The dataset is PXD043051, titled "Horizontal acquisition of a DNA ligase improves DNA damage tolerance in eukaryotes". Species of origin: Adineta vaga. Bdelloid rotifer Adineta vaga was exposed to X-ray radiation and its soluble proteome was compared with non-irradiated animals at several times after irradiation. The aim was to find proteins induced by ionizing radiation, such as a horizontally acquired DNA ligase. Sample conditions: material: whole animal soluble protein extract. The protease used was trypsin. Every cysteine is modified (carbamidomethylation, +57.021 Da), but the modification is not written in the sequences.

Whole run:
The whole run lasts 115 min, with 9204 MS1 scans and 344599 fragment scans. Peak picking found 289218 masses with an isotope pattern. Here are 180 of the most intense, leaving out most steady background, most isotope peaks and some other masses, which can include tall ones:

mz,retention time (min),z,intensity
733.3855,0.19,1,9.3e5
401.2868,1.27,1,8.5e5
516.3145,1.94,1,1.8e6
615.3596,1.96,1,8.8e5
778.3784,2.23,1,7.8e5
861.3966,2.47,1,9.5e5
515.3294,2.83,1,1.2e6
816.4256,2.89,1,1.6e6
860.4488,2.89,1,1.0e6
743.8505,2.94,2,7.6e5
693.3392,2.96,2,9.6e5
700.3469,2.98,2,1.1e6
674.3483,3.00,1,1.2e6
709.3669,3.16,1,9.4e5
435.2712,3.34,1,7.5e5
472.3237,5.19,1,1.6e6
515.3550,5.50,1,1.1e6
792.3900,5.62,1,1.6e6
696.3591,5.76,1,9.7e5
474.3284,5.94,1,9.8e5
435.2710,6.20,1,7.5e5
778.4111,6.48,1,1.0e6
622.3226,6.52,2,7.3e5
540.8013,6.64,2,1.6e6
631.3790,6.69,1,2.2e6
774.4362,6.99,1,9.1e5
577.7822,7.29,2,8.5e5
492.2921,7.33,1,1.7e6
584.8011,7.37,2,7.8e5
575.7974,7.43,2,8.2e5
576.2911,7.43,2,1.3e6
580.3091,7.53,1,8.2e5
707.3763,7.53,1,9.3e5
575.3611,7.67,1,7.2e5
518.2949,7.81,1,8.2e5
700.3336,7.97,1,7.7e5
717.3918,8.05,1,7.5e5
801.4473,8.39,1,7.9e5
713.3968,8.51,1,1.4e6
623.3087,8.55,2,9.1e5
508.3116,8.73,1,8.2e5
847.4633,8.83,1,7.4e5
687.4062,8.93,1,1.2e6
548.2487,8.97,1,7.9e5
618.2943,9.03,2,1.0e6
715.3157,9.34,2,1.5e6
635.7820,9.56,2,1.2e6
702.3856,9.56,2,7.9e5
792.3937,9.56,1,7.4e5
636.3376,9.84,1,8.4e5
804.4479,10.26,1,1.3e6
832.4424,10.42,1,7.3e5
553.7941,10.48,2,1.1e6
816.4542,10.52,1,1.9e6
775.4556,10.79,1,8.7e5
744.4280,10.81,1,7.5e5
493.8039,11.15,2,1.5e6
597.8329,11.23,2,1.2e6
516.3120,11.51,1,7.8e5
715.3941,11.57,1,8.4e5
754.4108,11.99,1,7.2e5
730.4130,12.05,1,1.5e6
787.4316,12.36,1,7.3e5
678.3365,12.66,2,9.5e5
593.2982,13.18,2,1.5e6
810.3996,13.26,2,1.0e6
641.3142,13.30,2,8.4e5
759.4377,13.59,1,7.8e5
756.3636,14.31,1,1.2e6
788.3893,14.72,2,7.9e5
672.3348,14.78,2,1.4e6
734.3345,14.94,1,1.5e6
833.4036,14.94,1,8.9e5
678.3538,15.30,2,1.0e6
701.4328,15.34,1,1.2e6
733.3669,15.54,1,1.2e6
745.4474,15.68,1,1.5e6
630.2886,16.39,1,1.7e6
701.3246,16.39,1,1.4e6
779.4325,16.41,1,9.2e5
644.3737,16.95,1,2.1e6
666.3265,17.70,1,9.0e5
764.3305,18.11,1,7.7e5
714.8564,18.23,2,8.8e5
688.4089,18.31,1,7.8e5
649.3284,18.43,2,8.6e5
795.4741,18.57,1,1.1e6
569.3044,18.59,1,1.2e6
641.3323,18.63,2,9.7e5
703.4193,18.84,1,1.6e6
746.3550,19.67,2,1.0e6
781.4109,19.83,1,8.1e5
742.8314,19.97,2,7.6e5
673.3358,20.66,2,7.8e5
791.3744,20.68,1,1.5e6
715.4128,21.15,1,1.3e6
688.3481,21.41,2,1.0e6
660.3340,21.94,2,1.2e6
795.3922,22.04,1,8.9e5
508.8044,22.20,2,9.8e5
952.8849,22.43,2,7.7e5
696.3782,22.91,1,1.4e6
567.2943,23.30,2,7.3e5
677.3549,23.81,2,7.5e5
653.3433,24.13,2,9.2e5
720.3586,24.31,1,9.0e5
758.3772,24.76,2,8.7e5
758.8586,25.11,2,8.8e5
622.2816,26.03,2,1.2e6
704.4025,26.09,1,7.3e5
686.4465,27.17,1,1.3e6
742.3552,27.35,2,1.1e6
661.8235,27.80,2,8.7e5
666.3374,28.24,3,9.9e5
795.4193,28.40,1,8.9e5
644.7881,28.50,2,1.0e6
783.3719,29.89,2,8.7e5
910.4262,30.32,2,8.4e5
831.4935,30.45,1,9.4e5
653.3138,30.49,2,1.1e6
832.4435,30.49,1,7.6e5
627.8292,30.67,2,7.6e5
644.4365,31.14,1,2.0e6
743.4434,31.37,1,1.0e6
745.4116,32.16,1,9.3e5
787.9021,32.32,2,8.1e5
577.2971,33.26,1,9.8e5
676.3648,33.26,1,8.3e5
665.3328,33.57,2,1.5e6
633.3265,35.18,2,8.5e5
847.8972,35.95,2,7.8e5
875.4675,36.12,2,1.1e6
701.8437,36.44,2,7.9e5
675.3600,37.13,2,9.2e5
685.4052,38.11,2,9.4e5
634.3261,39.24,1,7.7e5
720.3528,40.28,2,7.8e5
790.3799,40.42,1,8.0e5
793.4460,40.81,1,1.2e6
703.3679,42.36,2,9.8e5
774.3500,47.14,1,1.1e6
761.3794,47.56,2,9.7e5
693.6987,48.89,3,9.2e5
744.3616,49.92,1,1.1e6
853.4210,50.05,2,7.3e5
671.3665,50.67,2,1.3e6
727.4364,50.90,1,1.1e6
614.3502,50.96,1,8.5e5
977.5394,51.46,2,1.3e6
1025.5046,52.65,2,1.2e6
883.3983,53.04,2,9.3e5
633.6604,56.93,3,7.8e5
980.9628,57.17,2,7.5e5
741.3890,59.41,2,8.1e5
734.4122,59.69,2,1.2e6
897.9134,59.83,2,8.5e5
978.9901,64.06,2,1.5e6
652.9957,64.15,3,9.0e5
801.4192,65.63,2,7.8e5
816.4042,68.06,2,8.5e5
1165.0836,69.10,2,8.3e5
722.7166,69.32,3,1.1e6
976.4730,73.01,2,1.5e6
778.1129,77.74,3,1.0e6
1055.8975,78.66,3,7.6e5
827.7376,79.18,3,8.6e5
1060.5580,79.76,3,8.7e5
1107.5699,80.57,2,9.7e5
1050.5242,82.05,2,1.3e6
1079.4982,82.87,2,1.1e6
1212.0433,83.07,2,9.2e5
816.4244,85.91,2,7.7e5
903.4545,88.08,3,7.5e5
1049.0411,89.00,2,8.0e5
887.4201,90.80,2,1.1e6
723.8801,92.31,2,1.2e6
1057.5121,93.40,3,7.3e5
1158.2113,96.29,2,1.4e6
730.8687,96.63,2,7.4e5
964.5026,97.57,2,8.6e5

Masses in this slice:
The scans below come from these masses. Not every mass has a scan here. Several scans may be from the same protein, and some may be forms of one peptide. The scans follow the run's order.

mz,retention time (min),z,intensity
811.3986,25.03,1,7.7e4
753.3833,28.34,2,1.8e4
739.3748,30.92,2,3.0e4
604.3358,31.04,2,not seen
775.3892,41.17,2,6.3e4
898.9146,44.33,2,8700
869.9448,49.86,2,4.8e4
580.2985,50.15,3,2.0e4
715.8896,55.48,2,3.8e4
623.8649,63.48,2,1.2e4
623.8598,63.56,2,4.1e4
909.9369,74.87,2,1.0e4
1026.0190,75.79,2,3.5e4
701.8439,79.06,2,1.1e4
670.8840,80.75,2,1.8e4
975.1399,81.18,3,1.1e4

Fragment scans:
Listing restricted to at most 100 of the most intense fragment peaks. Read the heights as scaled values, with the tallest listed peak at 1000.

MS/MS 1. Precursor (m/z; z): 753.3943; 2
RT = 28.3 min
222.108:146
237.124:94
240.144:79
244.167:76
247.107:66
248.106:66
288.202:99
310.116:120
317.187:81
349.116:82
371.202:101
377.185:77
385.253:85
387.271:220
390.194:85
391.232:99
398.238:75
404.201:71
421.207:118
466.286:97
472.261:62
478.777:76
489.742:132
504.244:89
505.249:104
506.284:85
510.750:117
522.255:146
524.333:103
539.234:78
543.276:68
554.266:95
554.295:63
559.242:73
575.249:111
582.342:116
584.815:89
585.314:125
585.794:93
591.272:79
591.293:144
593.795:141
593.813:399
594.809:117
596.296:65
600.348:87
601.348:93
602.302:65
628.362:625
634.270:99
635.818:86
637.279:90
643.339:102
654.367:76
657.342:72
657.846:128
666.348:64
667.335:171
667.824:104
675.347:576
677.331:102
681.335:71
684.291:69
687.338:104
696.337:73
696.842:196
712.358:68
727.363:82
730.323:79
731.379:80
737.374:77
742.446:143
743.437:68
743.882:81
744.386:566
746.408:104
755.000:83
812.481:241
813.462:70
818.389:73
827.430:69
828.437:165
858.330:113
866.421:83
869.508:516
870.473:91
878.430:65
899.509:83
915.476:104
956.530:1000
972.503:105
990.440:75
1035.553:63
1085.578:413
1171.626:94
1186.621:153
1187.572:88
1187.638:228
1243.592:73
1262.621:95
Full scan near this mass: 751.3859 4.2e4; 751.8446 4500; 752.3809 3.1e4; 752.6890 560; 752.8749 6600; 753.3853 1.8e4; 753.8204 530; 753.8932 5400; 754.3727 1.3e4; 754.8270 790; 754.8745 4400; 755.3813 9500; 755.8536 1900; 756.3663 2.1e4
Interpretation: GVYTESGAIRPMPK
Reliability: 99%
Source protein: Essential MCU regulator, mitochondrial (XAT740_LOCUS8858, A0A814ANU3, Adineta ricciae)
Fragment annotation:
  956.530 y9
  628.362 y5
  675.347 y12 2+
  744.386 precursor-H2O 2+
  869.508 y8
  1085.578 y10
  593.813 y11 2+
  812.481 y7
  1186.621 y11
  585.314 y11-NH3 2+
  421.207 b4
  1262.621 b12
  637.279 b6
  584.815 y11-H2O 2+
  244.167 y2
  478.777 y9 2+
  398.238 y7-NH3 2+
  878.430 b9
  666.348 y12-H2O 2+
  472.261 y4

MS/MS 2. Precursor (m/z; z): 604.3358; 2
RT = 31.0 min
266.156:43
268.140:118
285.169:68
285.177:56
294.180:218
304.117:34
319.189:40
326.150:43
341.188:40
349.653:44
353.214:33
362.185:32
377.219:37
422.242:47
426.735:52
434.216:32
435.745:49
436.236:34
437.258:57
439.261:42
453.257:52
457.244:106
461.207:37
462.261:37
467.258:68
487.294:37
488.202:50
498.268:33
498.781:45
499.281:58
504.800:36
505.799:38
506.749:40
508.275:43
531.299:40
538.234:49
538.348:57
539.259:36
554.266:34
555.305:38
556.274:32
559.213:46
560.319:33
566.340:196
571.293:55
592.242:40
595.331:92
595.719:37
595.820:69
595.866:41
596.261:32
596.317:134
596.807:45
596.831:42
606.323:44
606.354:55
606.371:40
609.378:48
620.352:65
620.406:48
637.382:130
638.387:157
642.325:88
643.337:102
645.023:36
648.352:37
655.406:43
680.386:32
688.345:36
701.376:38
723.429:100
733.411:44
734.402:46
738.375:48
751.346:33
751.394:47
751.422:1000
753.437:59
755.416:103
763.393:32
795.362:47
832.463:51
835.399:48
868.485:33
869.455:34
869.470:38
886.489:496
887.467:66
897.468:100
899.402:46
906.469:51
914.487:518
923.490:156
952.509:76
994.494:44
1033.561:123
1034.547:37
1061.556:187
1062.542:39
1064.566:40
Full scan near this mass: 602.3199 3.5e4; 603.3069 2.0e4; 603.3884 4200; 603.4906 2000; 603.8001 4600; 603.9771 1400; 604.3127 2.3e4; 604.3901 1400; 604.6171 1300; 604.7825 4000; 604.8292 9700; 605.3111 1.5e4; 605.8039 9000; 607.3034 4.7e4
Interpretation: QRPAIANYFK
Reliability: 99%
Source protein: Uncharacterized protein (EDS130_LOCUS37049, A0A815LWE9, Adineta ricciae)
Fragment annotation:
  751.422 b7
  914.487 b8
  886.489 a8
  294.180 y2
  566.340 b5
  1061.556 b9
  923.490 y8
  637.382 b6
  1033.561 a9
  268.140 b2-NH3
  457.244 y3
  755.416 y6
  897.468 b8-NH3
  723.429 a7
  595.331 precursor-H2O 2+
  642.325 y5
  595.820 precursor-NH3 2+
  285.169 b2
  467.258 PAIAN internal
  620.352 b6-NH3
  538.348 a5
  571.293 y4
  453.257 b4
  906.469 y8-NH3
  738.375 y6-NH3
  734.402 b7-NH3
  733.411 b7-H2O
  319.189 b6 2+
  462.261 y8 2+
  436.236 b4-NH3
  554.266 y4-NH3

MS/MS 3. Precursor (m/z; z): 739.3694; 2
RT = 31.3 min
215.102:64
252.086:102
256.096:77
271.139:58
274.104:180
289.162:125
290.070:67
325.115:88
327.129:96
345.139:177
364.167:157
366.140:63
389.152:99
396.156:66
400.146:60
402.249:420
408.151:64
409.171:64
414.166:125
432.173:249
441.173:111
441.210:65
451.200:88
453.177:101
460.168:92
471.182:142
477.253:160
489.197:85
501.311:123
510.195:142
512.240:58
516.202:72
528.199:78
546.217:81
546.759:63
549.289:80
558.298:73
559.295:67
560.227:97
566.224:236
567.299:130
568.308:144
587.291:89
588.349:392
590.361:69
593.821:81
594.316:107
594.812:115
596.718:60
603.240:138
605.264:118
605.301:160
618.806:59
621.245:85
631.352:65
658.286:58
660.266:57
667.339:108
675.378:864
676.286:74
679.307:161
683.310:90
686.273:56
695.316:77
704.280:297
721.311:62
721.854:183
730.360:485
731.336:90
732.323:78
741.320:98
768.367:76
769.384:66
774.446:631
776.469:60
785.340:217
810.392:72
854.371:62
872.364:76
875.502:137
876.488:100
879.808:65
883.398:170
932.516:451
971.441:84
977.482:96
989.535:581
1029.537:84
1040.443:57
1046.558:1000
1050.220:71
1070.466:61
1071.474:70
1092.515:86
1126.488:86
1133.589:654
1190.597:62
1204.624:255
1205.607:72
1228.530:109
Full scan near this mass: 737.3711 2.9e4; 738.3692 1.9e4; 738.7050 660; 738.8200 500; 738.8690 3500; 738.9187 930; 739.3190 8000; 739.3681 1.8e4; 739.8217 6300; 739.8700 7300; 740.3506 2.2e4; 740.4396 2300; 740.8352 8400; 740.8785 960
Interpretation: GSEASGGGTVSSVLNR
Reliability: 99%
Source protein: V-type proton ATPase subunit a (EDS130_LOCUS13761, A0A814F717, Adineta ricciae)
Fragment annotation:
  1046.558 y11
  675.378 y6
  1133.589 y12
  774.446 y7
  989.535 y10
  730.360 precursor-H2O 2+
  932.516 y9
  402.249 y3
  588.349 y5
  704.280 b9
  1204.624 y13
  432.173 b5
  785.340 b10-H2O
  274.104 b3
  345.139 b4
  471.182 b6-H2O
  603.240 b8
  875.502 y8
  567.299 y12 2+
  289.162 y2
  414.166 b5-H2O
  501.311 y4
  667.339 y14 2+
  594.316 y13-NH3 2+
  327.129 b4-H2O
  489.197 b6
  1029.537 y11-NH3
  546.217 b7
  593.821 y13-H2O 2+
  528.199 b7-H2O
  256.096 b3-H2O
  872.364 b11-H2O
  676.286 a9
  558.298 y12-H2O 2+
  686.273 b9-H2O
Another precursor seems to contribute: CEVNGQILDSCGK [z=2] - y3 364.167, b3 389.152, y4 451.200, y5 566.224, y6 679.307

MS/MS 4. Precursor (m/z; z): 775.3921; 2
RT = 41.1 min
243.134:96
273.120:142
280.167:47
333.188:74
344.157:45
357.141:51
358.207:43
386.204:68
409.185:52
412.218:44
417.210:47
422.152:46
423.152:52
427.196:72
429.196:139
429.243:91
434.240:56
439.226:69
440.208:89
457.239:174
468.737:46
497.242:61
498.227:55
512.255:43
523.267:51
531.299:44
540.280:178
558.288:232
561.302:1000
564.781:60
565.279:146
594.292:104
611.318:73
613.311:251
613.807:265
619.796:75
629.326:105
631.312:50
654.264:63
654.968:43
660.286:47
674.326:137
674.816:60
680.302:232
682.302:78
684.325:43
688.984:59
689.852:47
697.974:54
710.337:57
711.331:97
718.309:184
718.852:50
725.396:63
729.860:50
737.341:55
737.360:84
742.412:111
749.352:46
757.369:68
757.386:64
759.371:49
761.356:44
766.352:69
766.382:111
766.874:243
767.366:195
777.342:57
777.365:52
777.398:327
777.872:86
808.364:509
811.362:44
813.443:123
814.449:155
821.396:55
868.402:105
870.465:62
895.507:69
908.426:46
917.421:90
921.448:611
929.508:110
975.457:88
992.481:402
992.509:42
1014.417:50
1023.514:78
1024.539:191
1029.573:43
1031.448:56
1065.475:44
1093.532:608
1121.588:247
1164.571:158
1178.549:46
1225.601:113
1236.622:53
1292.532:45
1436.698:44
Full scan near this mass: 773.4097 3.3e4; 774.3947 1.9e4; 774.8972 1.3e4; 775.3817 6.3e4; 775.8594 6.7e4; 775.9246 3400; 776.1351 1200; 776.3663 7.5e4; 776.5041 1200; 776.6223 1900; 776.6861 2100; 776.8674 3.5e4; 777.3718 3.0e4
Interpretation: LASNATALQDMTGTR
Reliability: 99%
Source protein: Uncharacterized protein (EDS130_LOCUS41995, A0A815SNN5, Adineta ricciae)
Fragment annotation:
  921.448 y8
  1093.532 y10
  808.364 y7
  992.481 y9
  766.874 precursor-NH3 2+
  558.288 b6
  680.302 y6
  540.280 b6-H2O
  457.239 b5
  1164.571 y11
  565.279 y5
  273.120 ASN internal
  674.326 y13-H2O 2+
  742.412 b8
  766.382 precursor-H2O 2+
  629.326 b7
  440.208 b5-NH3
  975.457 y9-NH3
  333.188 y3
  611.318 b7-H2O
  439.226 b5-H2O
  386.204 b4
  870.465 b9
  674.816 y13-NH3 2+
  710.337 y14-NH3 2+
  434.240 y4
  718.852 y14 2+
  417.210 y4-NH3
  344.157 ASNA internal
  1436.698 y14
  358.207 a4

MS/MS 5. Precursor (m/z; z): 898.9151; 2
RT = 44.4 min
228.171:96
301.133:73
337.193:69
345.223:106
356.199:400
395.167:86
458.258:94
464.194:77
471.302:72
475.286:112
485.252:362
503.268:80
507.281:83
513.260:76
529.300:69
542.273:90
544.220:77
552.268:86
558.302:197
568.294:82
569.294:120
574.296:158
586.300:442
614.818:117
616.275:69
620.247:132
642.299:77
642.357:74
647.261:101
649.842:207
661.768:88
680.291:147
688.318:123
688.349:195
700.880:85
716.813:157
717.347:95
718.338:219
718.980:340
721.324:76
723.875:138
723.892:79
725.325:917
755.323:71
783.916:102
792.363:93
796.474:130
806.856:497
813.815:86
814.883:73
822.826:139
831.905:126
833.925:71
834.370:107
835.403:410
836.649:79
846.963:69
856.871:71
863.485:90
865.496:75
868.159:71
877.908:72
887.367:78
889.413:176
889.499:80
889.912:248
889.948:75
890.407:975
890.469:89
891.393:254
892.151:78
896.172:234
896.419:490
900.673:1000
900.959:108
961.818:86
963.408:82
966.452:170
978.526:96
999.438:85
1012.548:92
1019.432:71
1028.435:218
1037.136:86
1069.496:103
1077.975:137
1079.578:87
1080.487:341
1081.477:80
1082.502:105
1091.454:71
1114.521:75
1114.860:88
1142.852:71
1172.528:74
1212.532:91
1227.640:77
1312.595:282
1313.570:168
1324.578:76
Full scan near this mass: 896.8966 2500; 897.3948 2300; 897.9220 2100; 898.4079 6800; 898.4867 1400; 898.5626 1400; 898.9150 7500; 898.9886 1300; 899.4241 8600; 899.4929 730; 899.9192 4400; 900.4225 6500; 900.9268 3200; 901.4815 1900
Interpretation: AIYHTMNMFNNDVAR
Reliability: 99%
Source protein: V-type proton ATPase subunit a (EDS130_LOCUS13761, A0A814F717, Adineta ricciae)
Fragment annotation:
  890.407 precursor-NH3 2+
  725.325 y12 2+
  806.856 y13 2+
  586.300 b5
  835.403 y7
  485.252 b4
  1080.487 y9
  1312.595 y11
  889.912 precursor-H2O 2+
  558.302 a5
  688.349 y6
  966.452 y8
  574.296 y5
  716.813 y12-NH3 2+
  345.223 y3
  717.347 b6
  568.294 b5-H2O

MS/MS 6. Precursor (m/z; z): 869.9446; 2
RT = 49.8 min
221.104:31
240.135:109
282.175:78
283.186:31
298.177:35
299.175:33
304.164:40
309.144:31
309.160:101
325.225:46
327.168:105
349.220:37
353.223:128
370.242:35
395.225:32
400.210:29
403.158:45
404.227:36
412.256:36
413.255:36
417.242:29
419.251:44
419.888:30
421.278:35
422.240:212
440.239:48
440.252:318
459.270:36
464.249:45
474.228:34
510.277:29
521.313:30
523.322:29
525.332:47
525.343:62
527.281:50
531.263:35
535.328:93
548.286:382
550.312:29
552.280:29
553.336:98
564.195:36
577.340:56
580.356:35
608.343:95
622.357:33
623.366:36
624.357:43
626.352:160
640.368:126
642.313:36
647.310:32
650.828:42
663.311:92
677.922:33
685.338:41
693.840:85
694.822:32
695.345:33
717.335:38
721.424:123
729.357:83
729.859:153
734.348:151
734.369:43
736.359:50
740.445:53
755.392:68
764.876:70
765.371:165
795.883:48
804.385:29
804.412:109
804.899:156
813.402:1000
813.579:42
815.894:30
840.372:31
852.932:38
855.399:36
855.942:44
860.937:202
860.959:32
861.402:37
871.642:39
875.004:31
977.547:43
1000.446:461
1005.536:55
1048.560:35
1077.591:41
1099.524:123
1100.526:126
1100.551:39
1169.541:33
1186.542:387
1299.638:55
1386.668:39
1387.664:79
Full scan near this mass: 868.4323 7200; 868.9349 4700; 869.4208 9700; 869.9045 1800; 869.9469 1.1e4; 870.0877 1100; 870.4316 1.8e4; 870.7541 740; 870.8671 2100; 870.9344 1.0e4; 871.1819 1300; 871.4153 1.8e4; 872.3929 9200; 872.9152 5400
Interpretation: IPAASLSVEHADMLER
Reliability: 99%
Source protein: Carboxypeptidase Q (XAT740_LOCUS9654, A0A814BXF1, Adineta ricciae)
Fragment annotation:
  813.402 y15 2+
  1000.446 y8
  1186.542 y10
  548.286 y4
  440.252 b5
  422.240 b5-H2O
  860.937 precursor-H2O 2+
  804.899 y15-NH3 2+
  734.348 y6
  353.223 b4
  1100.526 y9 M+1
  640.368 b7
  721.424 b8-H2O
  1099.524 y9
  240.135 PAA internal
  327.168 PAAS internal
  553.336 b6
  535.328 b6-H2O
  663.311 y5
  693.840 y12 2+
  729.357 y13 2+
  764.876 y14 2+
  525.343 a6
  1005.536 b10
  1299.638 y11
  527.281 PAASLS internal
  325.225 a4
  977.547 a10
  304.164 y2
  1386.668 y12
  717.335 y6-NH3
  412.256 a5
  531.263 y4-NH3
  1169.541 y10-NH3
  622.357 b7-H2O
  417.242 y3
  804.385 y15-H2O 2+

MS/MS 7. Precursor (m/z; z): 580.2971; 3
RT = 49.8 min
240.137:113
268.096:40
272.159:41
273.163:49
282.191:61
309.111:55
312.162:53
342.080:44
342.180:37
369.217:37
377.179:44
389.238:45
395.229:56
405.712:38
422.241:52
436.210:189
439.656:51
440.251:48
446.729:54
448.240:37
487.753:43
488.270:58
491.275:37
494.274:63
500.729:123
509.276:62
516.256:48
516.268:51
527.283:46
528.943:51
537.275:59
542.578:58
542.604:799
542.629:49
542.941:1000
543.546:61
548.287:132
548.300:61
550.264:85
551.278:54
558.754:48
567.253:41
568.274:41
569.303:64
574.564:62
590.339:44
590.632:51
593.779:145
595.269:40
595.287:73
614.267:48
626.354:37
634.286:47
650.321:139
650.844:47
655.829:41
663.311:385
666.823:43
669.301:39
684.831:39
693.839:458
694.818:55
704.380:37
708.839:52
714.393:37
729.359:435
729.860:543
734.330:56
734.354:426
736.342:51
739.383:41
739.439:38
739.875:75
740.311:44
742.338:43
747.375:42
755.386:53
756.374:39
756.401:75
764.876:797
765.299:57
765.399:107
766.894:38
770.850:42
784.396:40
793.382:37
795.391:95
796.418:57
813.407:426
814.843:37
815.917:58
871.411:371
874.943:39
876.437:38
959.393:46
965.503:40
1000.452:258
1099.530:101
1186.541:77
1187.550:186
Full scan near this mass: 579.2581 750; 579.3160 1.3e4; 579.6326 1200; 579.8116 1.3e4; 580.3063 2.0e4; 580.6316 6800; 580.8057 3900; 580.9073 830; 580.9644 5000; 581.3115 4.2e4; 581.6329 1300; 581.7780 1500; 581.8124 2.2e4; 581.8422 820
The same neutral mass as scan 6, in a different charge state and at about the same time. Shared peaks include scan 6's y6, y8, y9, y10, y12 2+, y13 2+, y14 2+ and y15 2+.
Interpretation: IPAASLSVEHADMLER
Reliability: 99%
Source protein: Carboxypeptidase Q (XAT740_LOCUS9654, A0A814BXF1, Adineta ricciae)
Fragment annotation:
  542.941 y15 3+ M+1
  542.604 y15 3+
  764.876 y14 2+
  729.860 y13 2+ M+1
  693.839 y12 2+
  729.359 y13 2+
  813.407 y15 2+
  734.354 y6
  663.311 y5
  871.411 y7
  1000.452 y8
  436.210 y7 2+
  593.779 y10 2+
  650.321 y11 2+
  548.287 y4
  500.729 y8 2+
  240.137 PAA internal
  1099.530 y9
  550.264 y9 2+
  1186.541 y10
  494.274 b10-H2O 2+
  422.241 b5-H2O
  440.251 b5
  527.283 PAASLS internal
  272.159 ASL internal
  684.831 y12-H2O 2+
  756.374 y14-NH3 2+
  739.439 b8

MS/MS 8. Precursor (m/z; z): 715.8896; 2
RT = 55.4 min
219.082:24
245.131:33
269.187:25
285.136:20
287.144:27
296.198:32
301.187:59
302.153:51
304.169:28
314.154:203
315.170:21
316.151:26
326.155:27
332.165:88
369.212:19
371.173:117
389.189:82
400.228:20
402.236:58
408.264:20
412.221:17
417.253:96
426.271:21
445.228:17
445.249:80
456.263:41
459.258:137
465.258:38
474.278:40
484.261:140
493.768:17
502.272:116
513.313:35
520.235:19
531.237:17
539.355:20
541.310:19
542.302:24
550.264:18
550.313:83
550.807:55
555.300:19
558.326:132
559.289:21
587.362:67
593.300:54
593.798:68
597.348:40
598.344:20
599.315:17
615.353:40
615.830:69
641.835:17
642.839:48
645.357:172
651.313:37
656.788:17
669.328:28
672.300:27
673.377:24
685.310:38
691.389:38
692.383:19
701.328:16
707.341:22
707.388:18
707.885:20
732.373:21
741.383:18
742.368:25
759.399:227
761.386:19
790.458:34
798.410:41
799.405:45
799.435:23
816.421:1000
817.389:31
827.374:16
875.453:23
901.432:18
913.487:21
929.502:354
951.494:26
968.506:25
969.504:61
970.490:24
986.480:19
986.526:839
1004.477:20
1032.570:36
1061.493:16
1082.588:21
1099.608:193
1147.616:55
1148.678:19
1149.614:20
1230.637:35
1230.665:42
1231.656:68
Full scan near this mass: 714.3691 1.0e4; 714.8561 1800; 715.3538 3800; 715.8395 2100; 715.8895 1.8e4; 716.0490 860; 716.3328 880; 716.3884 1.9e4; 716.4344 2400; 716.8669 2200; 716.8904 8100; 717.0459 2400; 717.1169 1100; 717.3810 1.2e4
Interpretation: LSMLGLGNSVGTGPK
Reliability: 99%
Source protein: Carboxypeptidase Q (XAT740_LOCUS9654, A0A814BXF1, Adineta ricciae)
Fragment annotation:
  816.421 y9
  986.526 y11
  929.502 y10
  759.399 y8
  314.154 b3-H2O
  1099.608 y12
  645.357 y7
  484.261 b5-H2O
  459.258 y5
  558.326 y6
  502.272 b5
  417.253 a4
  332.165 b3
  550.313 y12 2+
  389.189 SMLG internal
  445.249 b4
  615.830 y13 2+
  587.362 a6
  969.504 y11-NH3
  301.187 y3
  402.236 y4
  302.153 MLG internal
  799.405 y9-NH3
  798.410 y9-H2O
  615.353 b6
  474.278 a5
  597.348 b6-H2O
  465.258 y10 2+
  1230.637 y13
  245.131 ML internal
  304.169 a3
  742.368 y8-NH3
  968.506 y11-H2O
  219.082 SM internal
  1082.588 y12-NH3
  541.310 y12-H2O 2+
  741.383 y8-H2O
  493.768 y11 2+

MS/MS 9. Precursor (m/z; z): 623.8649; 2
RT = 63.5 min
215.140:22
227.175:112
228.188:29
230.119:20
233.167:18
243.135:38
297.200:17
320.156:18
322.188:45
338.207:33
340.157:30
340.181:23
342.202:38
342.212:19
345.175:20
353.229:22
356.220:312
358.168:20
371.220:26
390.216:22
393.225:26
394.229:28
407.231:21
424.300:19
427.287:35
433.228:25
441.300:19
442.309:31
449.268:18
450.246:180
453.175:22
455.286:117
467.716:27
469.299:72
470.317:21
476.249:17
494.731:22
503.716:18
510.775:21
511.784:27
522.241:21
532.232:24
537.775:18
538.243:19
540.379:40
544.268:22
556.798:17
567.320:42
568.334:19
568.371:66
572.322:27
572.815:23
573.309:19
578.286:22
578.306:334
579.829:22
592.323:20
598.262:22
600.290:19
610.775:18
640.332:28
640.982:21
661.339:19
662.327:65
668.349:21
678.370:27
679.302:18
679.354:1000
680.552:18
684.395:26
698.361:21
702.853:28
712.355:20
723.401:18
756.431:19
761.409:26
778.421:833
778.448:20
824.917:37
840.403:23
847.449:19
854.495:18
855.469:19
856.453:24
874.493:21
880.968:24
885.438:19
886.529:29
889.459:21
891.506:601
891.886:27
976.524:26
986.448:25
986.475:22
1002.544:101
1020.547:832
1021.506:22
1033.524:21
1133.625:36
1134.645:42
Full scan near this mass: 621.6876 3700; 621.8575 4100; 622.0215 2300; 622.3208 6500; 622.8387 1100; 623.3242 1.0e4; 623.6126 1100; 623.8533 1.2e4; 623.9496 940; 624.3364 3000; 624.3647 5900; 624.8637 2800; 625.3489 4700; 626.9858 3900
Interpretation: LIELVTQGAFR
Reliability: 65%
Also possible: IIELVTQGAFR (30%)
The I/L forms fit the peaks equally well.
Source protein: Carboxypeptidase Q (XAT740_LOCUS9654, A0A814BXF1, Adineta ricciae)
Fragment annotation under the best match:
  679.354 y6
  778.421 y7
  1020.547 y9
  891.506 y8
  578.306 y5
  356.220 b3
  450.246 y4
  455.286 IELV internal
  227.175 b2
  1002.544 y9-H2O
  469.299 b4
  568.371 b5
  662.327 y6-NH3
  322.188 y2
  567.320 y10 2+
  540.379 a5
  243.135 IE internal
  342.202 ELV internal
  1133.625 y10
  338.207 b3-H2O
  393.225 y3
  340.181 y6 2+
  215.140 IE-CO internal
  510.775 y9 2+
  661.339 y6-H2O
  854.495 b8

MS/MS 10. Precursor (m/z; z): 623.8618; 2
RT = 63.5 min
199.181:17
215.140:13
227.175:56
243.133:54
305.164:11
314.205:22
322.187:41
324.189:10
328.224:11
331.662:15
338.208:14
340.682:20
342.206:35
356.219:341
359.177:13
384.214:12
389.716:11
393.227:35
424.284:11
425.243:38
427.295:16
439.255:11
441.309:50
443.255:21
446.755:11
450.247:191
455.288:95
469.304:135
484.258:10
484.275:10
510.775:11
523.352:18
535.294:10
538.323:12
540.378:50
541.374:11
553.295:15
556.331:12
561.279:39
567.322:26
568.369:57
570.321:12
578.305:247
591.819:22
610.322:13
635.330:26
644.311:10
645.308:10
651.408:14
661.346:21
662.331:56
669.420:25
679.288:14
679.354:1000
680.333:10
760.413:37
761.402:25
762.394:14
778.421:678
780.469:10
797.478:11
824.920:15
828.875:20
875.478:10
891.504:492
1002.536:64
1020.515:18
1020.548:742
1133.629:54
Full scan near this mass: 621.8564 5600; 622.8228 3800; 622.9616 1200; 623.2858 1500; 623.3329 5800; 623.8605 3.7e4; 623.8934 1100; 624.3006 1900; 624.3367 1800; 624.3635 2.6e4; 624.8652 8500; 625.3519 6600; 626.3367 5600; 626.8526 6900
Interpretation: LIELVTQGAFR
Reliability: 65%
Also possible: IIELVTQGAFR (30%)
The I/L forms fit the peaks equally well.
Source protein: Carboxypeptidase Q (XAT740_LOCUS9654, A0A814BXF1, Adineta ricciae)
Fragment annotation under the best match:
  679.354 y6
  1020.548 y9
  778.421 y7
  891.504 y8
  356.219 b3
  578.305 y5
  450.247 y4
  469.304 b4
  455.288 IELV internal
  1002.536 y9-H2O
  568.369 b5
  227.175 b2
  662.331 y6-NH3
  1133.629 y10
  243.133 IE internal
  540.378 a5
  441.309 a4
  322.187 y2
  561.279 y5-NH3
  760.413 y7-H2O
  393.227 y3
  342.206 ELV internal
  567.322 y10 2+
  669.420 b6
  761.402 y7-NH3
  314.205 LVT internal
  661.346 y6-H2O
  199.181 a2
  331.662 y6-NH3 2+
  651.408 b6-H2O
  338.208 b3-H2O
  215.140 IE-CO internal
  305.164 y2-NH3
  328.224 a3
  510.775 y9 2+
  797.478 b7
  389.716 y7 2+

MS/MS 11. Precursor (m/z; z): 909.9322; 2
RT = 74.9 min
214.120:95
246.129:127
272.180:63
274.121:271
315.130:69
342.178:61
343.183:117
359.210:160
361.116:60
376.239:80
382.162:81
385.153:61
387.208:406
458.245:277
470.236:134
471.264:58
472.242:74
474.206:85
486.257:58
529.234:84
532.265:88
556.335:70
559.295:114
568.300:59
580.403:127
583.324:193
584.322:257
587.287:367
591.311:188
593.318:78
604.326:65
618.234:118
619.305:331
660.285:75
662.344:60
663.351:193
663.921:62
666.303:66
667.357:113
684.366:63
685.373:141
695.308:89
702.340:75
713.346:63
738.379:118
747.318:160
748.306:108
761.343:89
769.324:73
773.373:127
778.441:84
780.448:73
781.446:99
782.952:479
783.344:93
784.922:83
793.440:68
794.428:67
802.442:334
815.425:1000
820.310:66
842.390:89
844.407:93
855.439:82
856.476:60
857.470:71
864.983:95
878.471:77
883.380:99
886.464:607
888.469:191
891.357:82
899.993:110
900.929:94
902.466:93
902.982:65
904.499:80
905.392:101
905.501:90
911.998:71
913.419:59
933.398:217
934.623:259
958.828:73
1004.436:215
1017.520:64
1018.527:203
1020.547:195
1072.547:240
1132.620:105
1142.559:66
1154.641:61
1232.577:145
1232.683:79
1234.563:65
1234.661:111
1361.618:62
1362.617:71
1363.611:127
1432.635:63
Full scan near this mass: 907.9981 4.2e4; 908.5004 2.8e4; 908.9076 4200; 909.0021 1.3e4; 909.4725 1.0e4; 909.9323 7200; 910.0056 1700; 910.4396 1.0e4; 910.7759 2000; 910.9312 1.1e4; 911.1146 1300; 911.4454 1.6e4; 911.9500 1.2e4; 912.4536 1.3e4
Interpretation: CLIAECWAPVSELDR
Reliability: 99%
Source protein: V-type proton ATPase subunit a (EDS130_LOCUS13761, A0A814F717, Adineta ricciae)
Fragment annotation:
  815.425 y7
  886.464 y8
  387.208 b3
  587.287 b5
  619.305 y5
  458.245 b4
  274.121 b2
  1072.547 y9
  933.398 b7
  1004.436 b8
  359.210 a3
  747.318 b6
  1232.577 y10
  246.129 a2
  773.373 y13 2+
  559.295 a5
  900.929 precursor-H2O 2+
  474.206 IAEC internal
  1362.617 y11 M+1
  1361.618 y11
  361.116 AEC internal

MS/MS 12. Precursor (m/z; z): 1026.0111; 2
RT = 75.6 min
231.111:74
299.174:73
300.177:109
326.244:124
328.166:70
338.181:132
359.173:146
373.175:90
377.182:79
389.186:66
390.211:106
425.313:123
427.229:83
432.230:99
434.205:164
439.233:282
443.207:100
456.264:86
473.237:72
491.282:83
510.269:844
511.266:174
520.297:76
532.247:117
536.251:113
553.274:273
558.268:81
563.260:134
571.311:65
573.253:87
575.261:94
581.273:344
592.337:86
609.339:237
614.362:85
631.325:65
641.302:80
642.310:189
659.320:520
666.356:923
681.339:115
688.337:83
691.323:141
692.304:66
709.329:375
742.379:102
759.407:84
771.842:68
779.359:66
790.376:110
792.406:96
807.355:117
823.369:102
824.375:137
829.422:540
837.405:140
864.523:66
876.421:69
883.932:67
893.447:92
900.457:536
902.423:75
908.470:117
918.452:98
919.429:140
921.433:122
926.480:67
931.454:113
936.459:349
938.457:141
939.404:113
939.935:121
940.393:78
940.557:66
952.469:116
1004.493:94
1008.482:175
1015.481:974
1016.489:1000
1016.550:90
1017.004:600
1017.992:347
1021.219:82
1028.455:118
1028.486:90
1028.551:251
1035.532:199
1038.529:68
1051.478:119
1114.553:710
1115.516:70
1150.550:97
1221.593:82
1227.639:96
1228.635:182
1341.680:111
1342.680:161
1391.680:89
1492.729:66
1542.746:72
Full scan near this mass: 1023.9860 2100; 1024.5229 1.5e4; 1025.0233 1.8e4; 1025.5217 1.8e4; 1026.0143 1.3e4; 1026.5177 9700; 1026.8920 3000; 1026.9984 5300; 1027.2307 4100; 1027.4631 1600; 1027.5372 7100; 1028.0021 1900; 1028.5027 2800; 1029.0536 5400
Interpretation: FTQGFQNLVDAYGVATYR at M+1
Reliability: 95%
Also possible: FTQGFQNIVDAYGVATYR at M+1 (5%)
The I/L forms fit the peaks equally well.
Source protein: V-type proton ATPase subunit a (EDS130_LOCUS13761, A0A814F717, Adineta ricciae)
Fragment annotation under the best match:
  1016.489 precursor-H2O 2+
  1015.481 y9
  666.356 y6
  510.269 y4
  1114.553 y10
  1017.004 precursor-NH3 2+
  829.422 y7
  900.457 y8
  709.329 b6
  936.459 b8
  581.273 b5
  439.233 y3
  553.274 a5
  609.339 y5
  1035.532 b9
  1228.635 y11 M+1
  434.205 b4
  1342.680 y12 M+1
  359.173 b3-H2O
  691.323 b6-H2O
  919.429 b8-NH3
  824.375 b7 M+1
  563.260 b5-H2O
  338.181 y2
  681.339 a6
  1341.680 y12
  823.369 b7
  918.452 b8-H2O
  1150.550 b10
  1227.639 y11
  1221.593 b11
  377.182 b3
  231.111 b2-H2O
  692.304 b6-NH3

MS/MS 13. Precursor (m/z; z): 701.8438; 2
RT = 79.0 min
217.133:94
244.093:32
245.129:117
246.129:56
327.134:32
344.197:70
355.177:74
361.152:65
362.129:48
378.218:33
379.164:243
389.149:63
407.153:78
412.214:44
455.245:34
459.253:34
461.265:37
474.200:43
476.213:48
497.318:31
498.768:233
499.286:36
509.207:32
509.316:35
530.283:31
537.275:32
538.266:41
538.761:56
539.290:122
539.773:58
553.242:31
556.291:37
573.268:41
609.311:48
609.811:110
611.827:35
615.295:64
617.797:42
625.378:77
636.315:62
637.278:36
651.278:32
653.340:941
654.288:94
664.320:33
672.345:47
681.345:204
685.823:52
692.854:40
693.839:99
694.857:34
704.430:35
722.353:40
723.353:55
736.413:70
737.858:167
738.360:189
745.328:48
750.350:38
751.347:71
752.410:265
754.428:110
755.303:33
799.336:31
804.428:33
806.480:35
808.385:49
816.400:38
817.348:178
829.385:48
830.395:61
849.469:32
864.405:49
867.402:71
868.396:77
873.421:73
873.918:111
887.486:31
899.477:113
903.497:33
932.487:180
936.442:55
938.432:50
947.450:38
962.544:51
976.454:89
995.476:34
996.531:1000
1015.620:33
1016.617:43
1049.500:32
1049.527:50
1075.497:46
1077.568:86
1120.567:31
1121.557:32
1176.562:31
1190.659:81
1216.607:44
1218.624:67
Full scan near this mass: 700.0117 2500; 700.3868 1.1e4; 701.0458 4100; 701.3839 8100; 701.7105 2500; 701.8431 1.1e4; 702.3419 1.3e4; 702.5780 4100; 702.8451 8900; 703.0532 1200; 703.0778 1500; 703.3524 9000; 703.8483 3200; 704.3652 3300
Interpretation: GEGYPFVPFSFR
Reliability: 99%
Source protein: V-type proton ATPase subunit a (EDS130_LOCUS13761, A0A814F717, Adineta ricciae)
Fragment annotation:
  996.531 y8
  653.340 y5
  752.410 y6
  379.164 a4
  498.768 y8 2+
  899.477 y7
  976.454 b9-H2O
  407.153 b4
  344.197 PFV internal
  389.149 b4-H2O
  636.315 y5-NH3
  829.385 b8-H2O
  1216.607 y10
  722.353 a7
  750.350 b7
  556.291 y4
  664.320 y11-H2O 2+
  244.093 b3
  651.278 b6

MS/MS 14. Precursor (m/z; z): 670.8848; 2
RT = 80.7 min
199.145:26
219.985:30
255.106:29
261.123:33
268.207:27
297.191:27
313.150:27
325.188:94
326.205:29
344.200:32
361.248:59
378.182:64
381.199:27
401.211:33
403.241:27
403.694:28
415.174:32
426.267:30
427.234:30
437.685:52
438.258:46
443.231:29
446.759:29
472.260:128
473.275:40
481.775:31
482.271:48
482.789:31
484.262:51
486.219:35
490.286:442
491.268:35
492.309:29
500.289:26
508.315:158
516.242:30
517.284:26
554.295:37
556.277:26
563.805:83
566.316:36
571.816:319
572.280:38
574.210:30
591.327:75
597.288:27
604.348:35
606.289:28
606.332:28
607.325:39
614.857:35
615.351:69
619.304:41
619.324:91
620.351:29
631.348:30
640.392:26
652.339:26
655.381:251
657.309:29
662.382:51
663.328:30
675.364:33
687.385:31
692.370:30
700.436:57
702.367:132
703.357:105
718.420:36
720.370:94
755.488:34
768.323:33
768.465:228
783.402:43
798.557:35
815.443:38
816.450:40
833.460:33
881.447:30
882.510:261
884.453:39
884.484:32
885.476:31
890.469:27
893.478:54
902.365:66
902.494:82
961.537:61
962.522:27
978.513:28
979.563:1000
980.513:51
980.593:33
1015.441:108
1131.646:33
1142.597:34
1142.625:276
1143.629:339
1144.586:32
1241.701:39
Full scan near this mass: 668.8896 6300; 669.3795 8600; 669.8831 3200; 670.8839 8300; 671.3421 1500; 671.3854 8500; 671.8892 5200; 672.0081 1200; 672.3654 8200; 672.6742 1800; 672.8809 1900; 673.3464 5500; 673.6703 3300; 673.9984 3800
Interpretation: VVYPNIFFTIK
Reliability: 99%
Source protein: Uncharacterized protein (EDS130_LOCUS9740, A0A814G9K2, Adineta ricciae)
Fragment annotation:
  979.563 y8
  490.286 y8 2+
  1143.629 y9 M+1
  571.816 y9 2+
  1142.625 y9
  882.510 y7
  655.381 y5
  768.465 y6
  508.315 y4
  472.260 PNIF internal
  325.188 PNI internal
  720.370 PNIFFT internal
  619.324 PNIFF internal
  961.537 y8-H2O
  361.248 y3
  662.382 precursor-NH3 2+
  980.513 b8
  816.450 b7-H2O M+1
  1241.701 y10
  815.443 b7-H2O
  261.123 YP internal
  833.460 b7
  344.200 b3-H2O
  481.775 y8-NH3 2+
  962.522 b8-H2O
  556.277 b5-NH3
  199.145 b2

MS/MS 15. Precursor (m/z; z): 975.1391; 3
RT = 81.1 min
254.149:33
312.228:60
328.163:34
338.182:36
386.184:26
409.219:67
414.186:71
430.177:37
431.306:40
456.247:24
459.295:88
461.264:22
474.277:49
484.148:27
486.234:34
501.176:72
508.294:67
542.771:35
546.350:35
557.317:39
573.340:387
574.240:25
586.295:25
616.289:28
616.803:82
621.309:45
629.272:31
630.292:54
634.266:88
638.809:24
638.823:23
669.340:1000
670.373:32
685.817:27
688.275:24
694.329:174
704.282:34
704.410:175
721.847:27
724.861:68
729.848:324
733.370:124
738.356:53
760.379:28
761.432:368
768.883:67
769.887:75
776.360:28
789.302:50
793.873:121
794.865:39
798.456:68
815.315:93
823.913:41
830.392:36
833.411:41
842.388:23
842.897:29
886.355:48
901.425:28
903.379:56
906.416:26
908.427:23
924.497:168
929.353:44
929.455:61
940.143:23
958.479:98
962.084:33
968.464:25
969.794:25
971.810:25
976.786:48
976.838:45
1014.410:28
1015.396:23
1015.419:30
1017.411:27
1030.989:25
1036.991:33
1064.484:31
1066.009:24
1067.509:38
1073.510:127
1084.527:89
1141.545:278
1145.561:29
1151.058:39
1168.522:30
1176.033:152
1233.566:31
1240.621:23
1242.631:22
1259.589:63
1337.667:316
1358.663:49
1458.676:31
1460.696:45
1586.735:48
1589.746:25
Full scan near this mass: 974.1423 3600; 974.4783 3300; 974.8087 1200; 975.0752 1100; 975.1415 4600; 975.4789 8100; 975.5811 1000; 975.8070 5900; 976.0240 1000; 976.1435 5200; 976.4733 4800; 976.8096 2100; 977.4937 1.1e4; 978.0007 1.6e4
Interpretation: IVVFNPQCDWQAQPVGCYGPVVAYR
Reliability: 99%
Source protein: Carboxypeptidase Q (XAT740_LOCUS9654, A0A814BXF1, Adineta ricciae)
Fragment annotation:
  669.340 y12 2+
  573.340 b5
  761.432 y7
  1337.667 y12
  1141.545 y10
  704.410 y6
  924.497 y8
  1176.033 y20 2+
  1073.510 b9
  733.370 y13 2+
  958.479 b8
  815.315 PQCDWQ internal
  1084.527 y9
  459.295 b4
  634.266 PVGCYG internal
  501.176 PQCD internal
  724.861 y13-NH3 2+
  798.456 b7
  508.294 y4
  768.883 y14 2+
  409.219 y3
  1259.589 b10
  312.228 b3
  1586.735 b13
  1067.509 y9-NH3
  338.182 y2
  542.771 y9 2+
  328.163 QAQ internal
  254.149 PVG internal
  1458.676 b12
  760.379 y14-NH3 2+
  386.184 WQA internal
  1240.621 y11

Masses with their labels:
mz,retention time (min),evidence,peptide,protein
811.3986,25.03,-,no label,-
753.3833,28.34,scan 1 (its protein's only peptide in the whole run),GVYTESGAIRPMPK,"Essential MCU regulator, mitochondrial (A0A814ANU3) (rests on one peptide)"
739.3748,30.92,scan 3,GSEASGGGTVSSVLNR,V-type proton ATPase subunit a (A0A814F717)
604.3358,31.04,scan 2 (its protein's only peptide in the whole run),QRPAIANYFK,Uncharacterized protein (A0A815LWE9) (rests on one peptide)
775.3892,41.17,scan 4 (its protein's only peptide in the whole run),LASNATALQDMTGTR,Uncharacterized protein (A0A815SNN5) (rests on one peptide)
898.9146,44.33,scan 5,AIYHTMNMFNNDVAR,V-type proton ATPase subunit a (A0A814F717)
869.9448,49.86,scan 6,IPAASLSVEHADMLER,Carboxypeptidase Q (A0A814BXF1)
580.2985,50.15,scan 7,IPAASLSVEHADMLER,Carboxypeptidase Q (A0A814BXF1)
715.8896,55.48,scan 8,LSMLGLGNSVGTGPK,Carboxypeptidase Q (A0A814BXF1)
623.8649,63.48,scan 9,LIELVTQGAFR (I or L uncertain),Carboxypeptidase Q (A0A814BXF1)
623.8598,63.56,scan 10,LIELVTQGAFR (I or L uncertain),Carboxypeptidase Q (A0A814BXF1)
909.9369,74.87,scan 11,CLIAECWAPVSELDR,V-type proton ATPase subunit a (A0A814F717)
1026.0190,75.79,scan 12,FTQGFQNLVDAYGVATYR at M+1,V-type proton ATPase subunit a (A0A814F717)
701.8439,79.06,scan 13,GEGYPFVPFSFR,V-type proton ATPase subunit a (A0A814F717)
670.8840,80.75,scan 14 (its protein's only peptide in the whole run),VVYPNIFFTIK,Uncharacterized protein (A0A814G9K2) (rests on one peptide)
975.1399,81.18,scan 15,IVVFNPQCDWQAQPVGCYGPVVAYR,Carboxypeptidase Q (A0A814BXF1)

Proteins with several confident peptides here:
- Scans 3, 5, 11, 12 and 13: 5 peptides of V-type proton ATPase subunit a (EDS130_LOCUS13761, A0A814F717, Adineta ricciae). These scans cover residues 319-333, 335-349, 357-372, 388-405 and 829-840 of its 850 residues.
- Scans 6, 7, 8, 9, 10 and 15: 4 peptides of Carboxypeptidase Q (XAT740_LOCUS9654, A0A814BXF1, Adineta ricciae). These scans cover residues 36-46, 116-130, 156-180 and 222-237 of its 464 residues.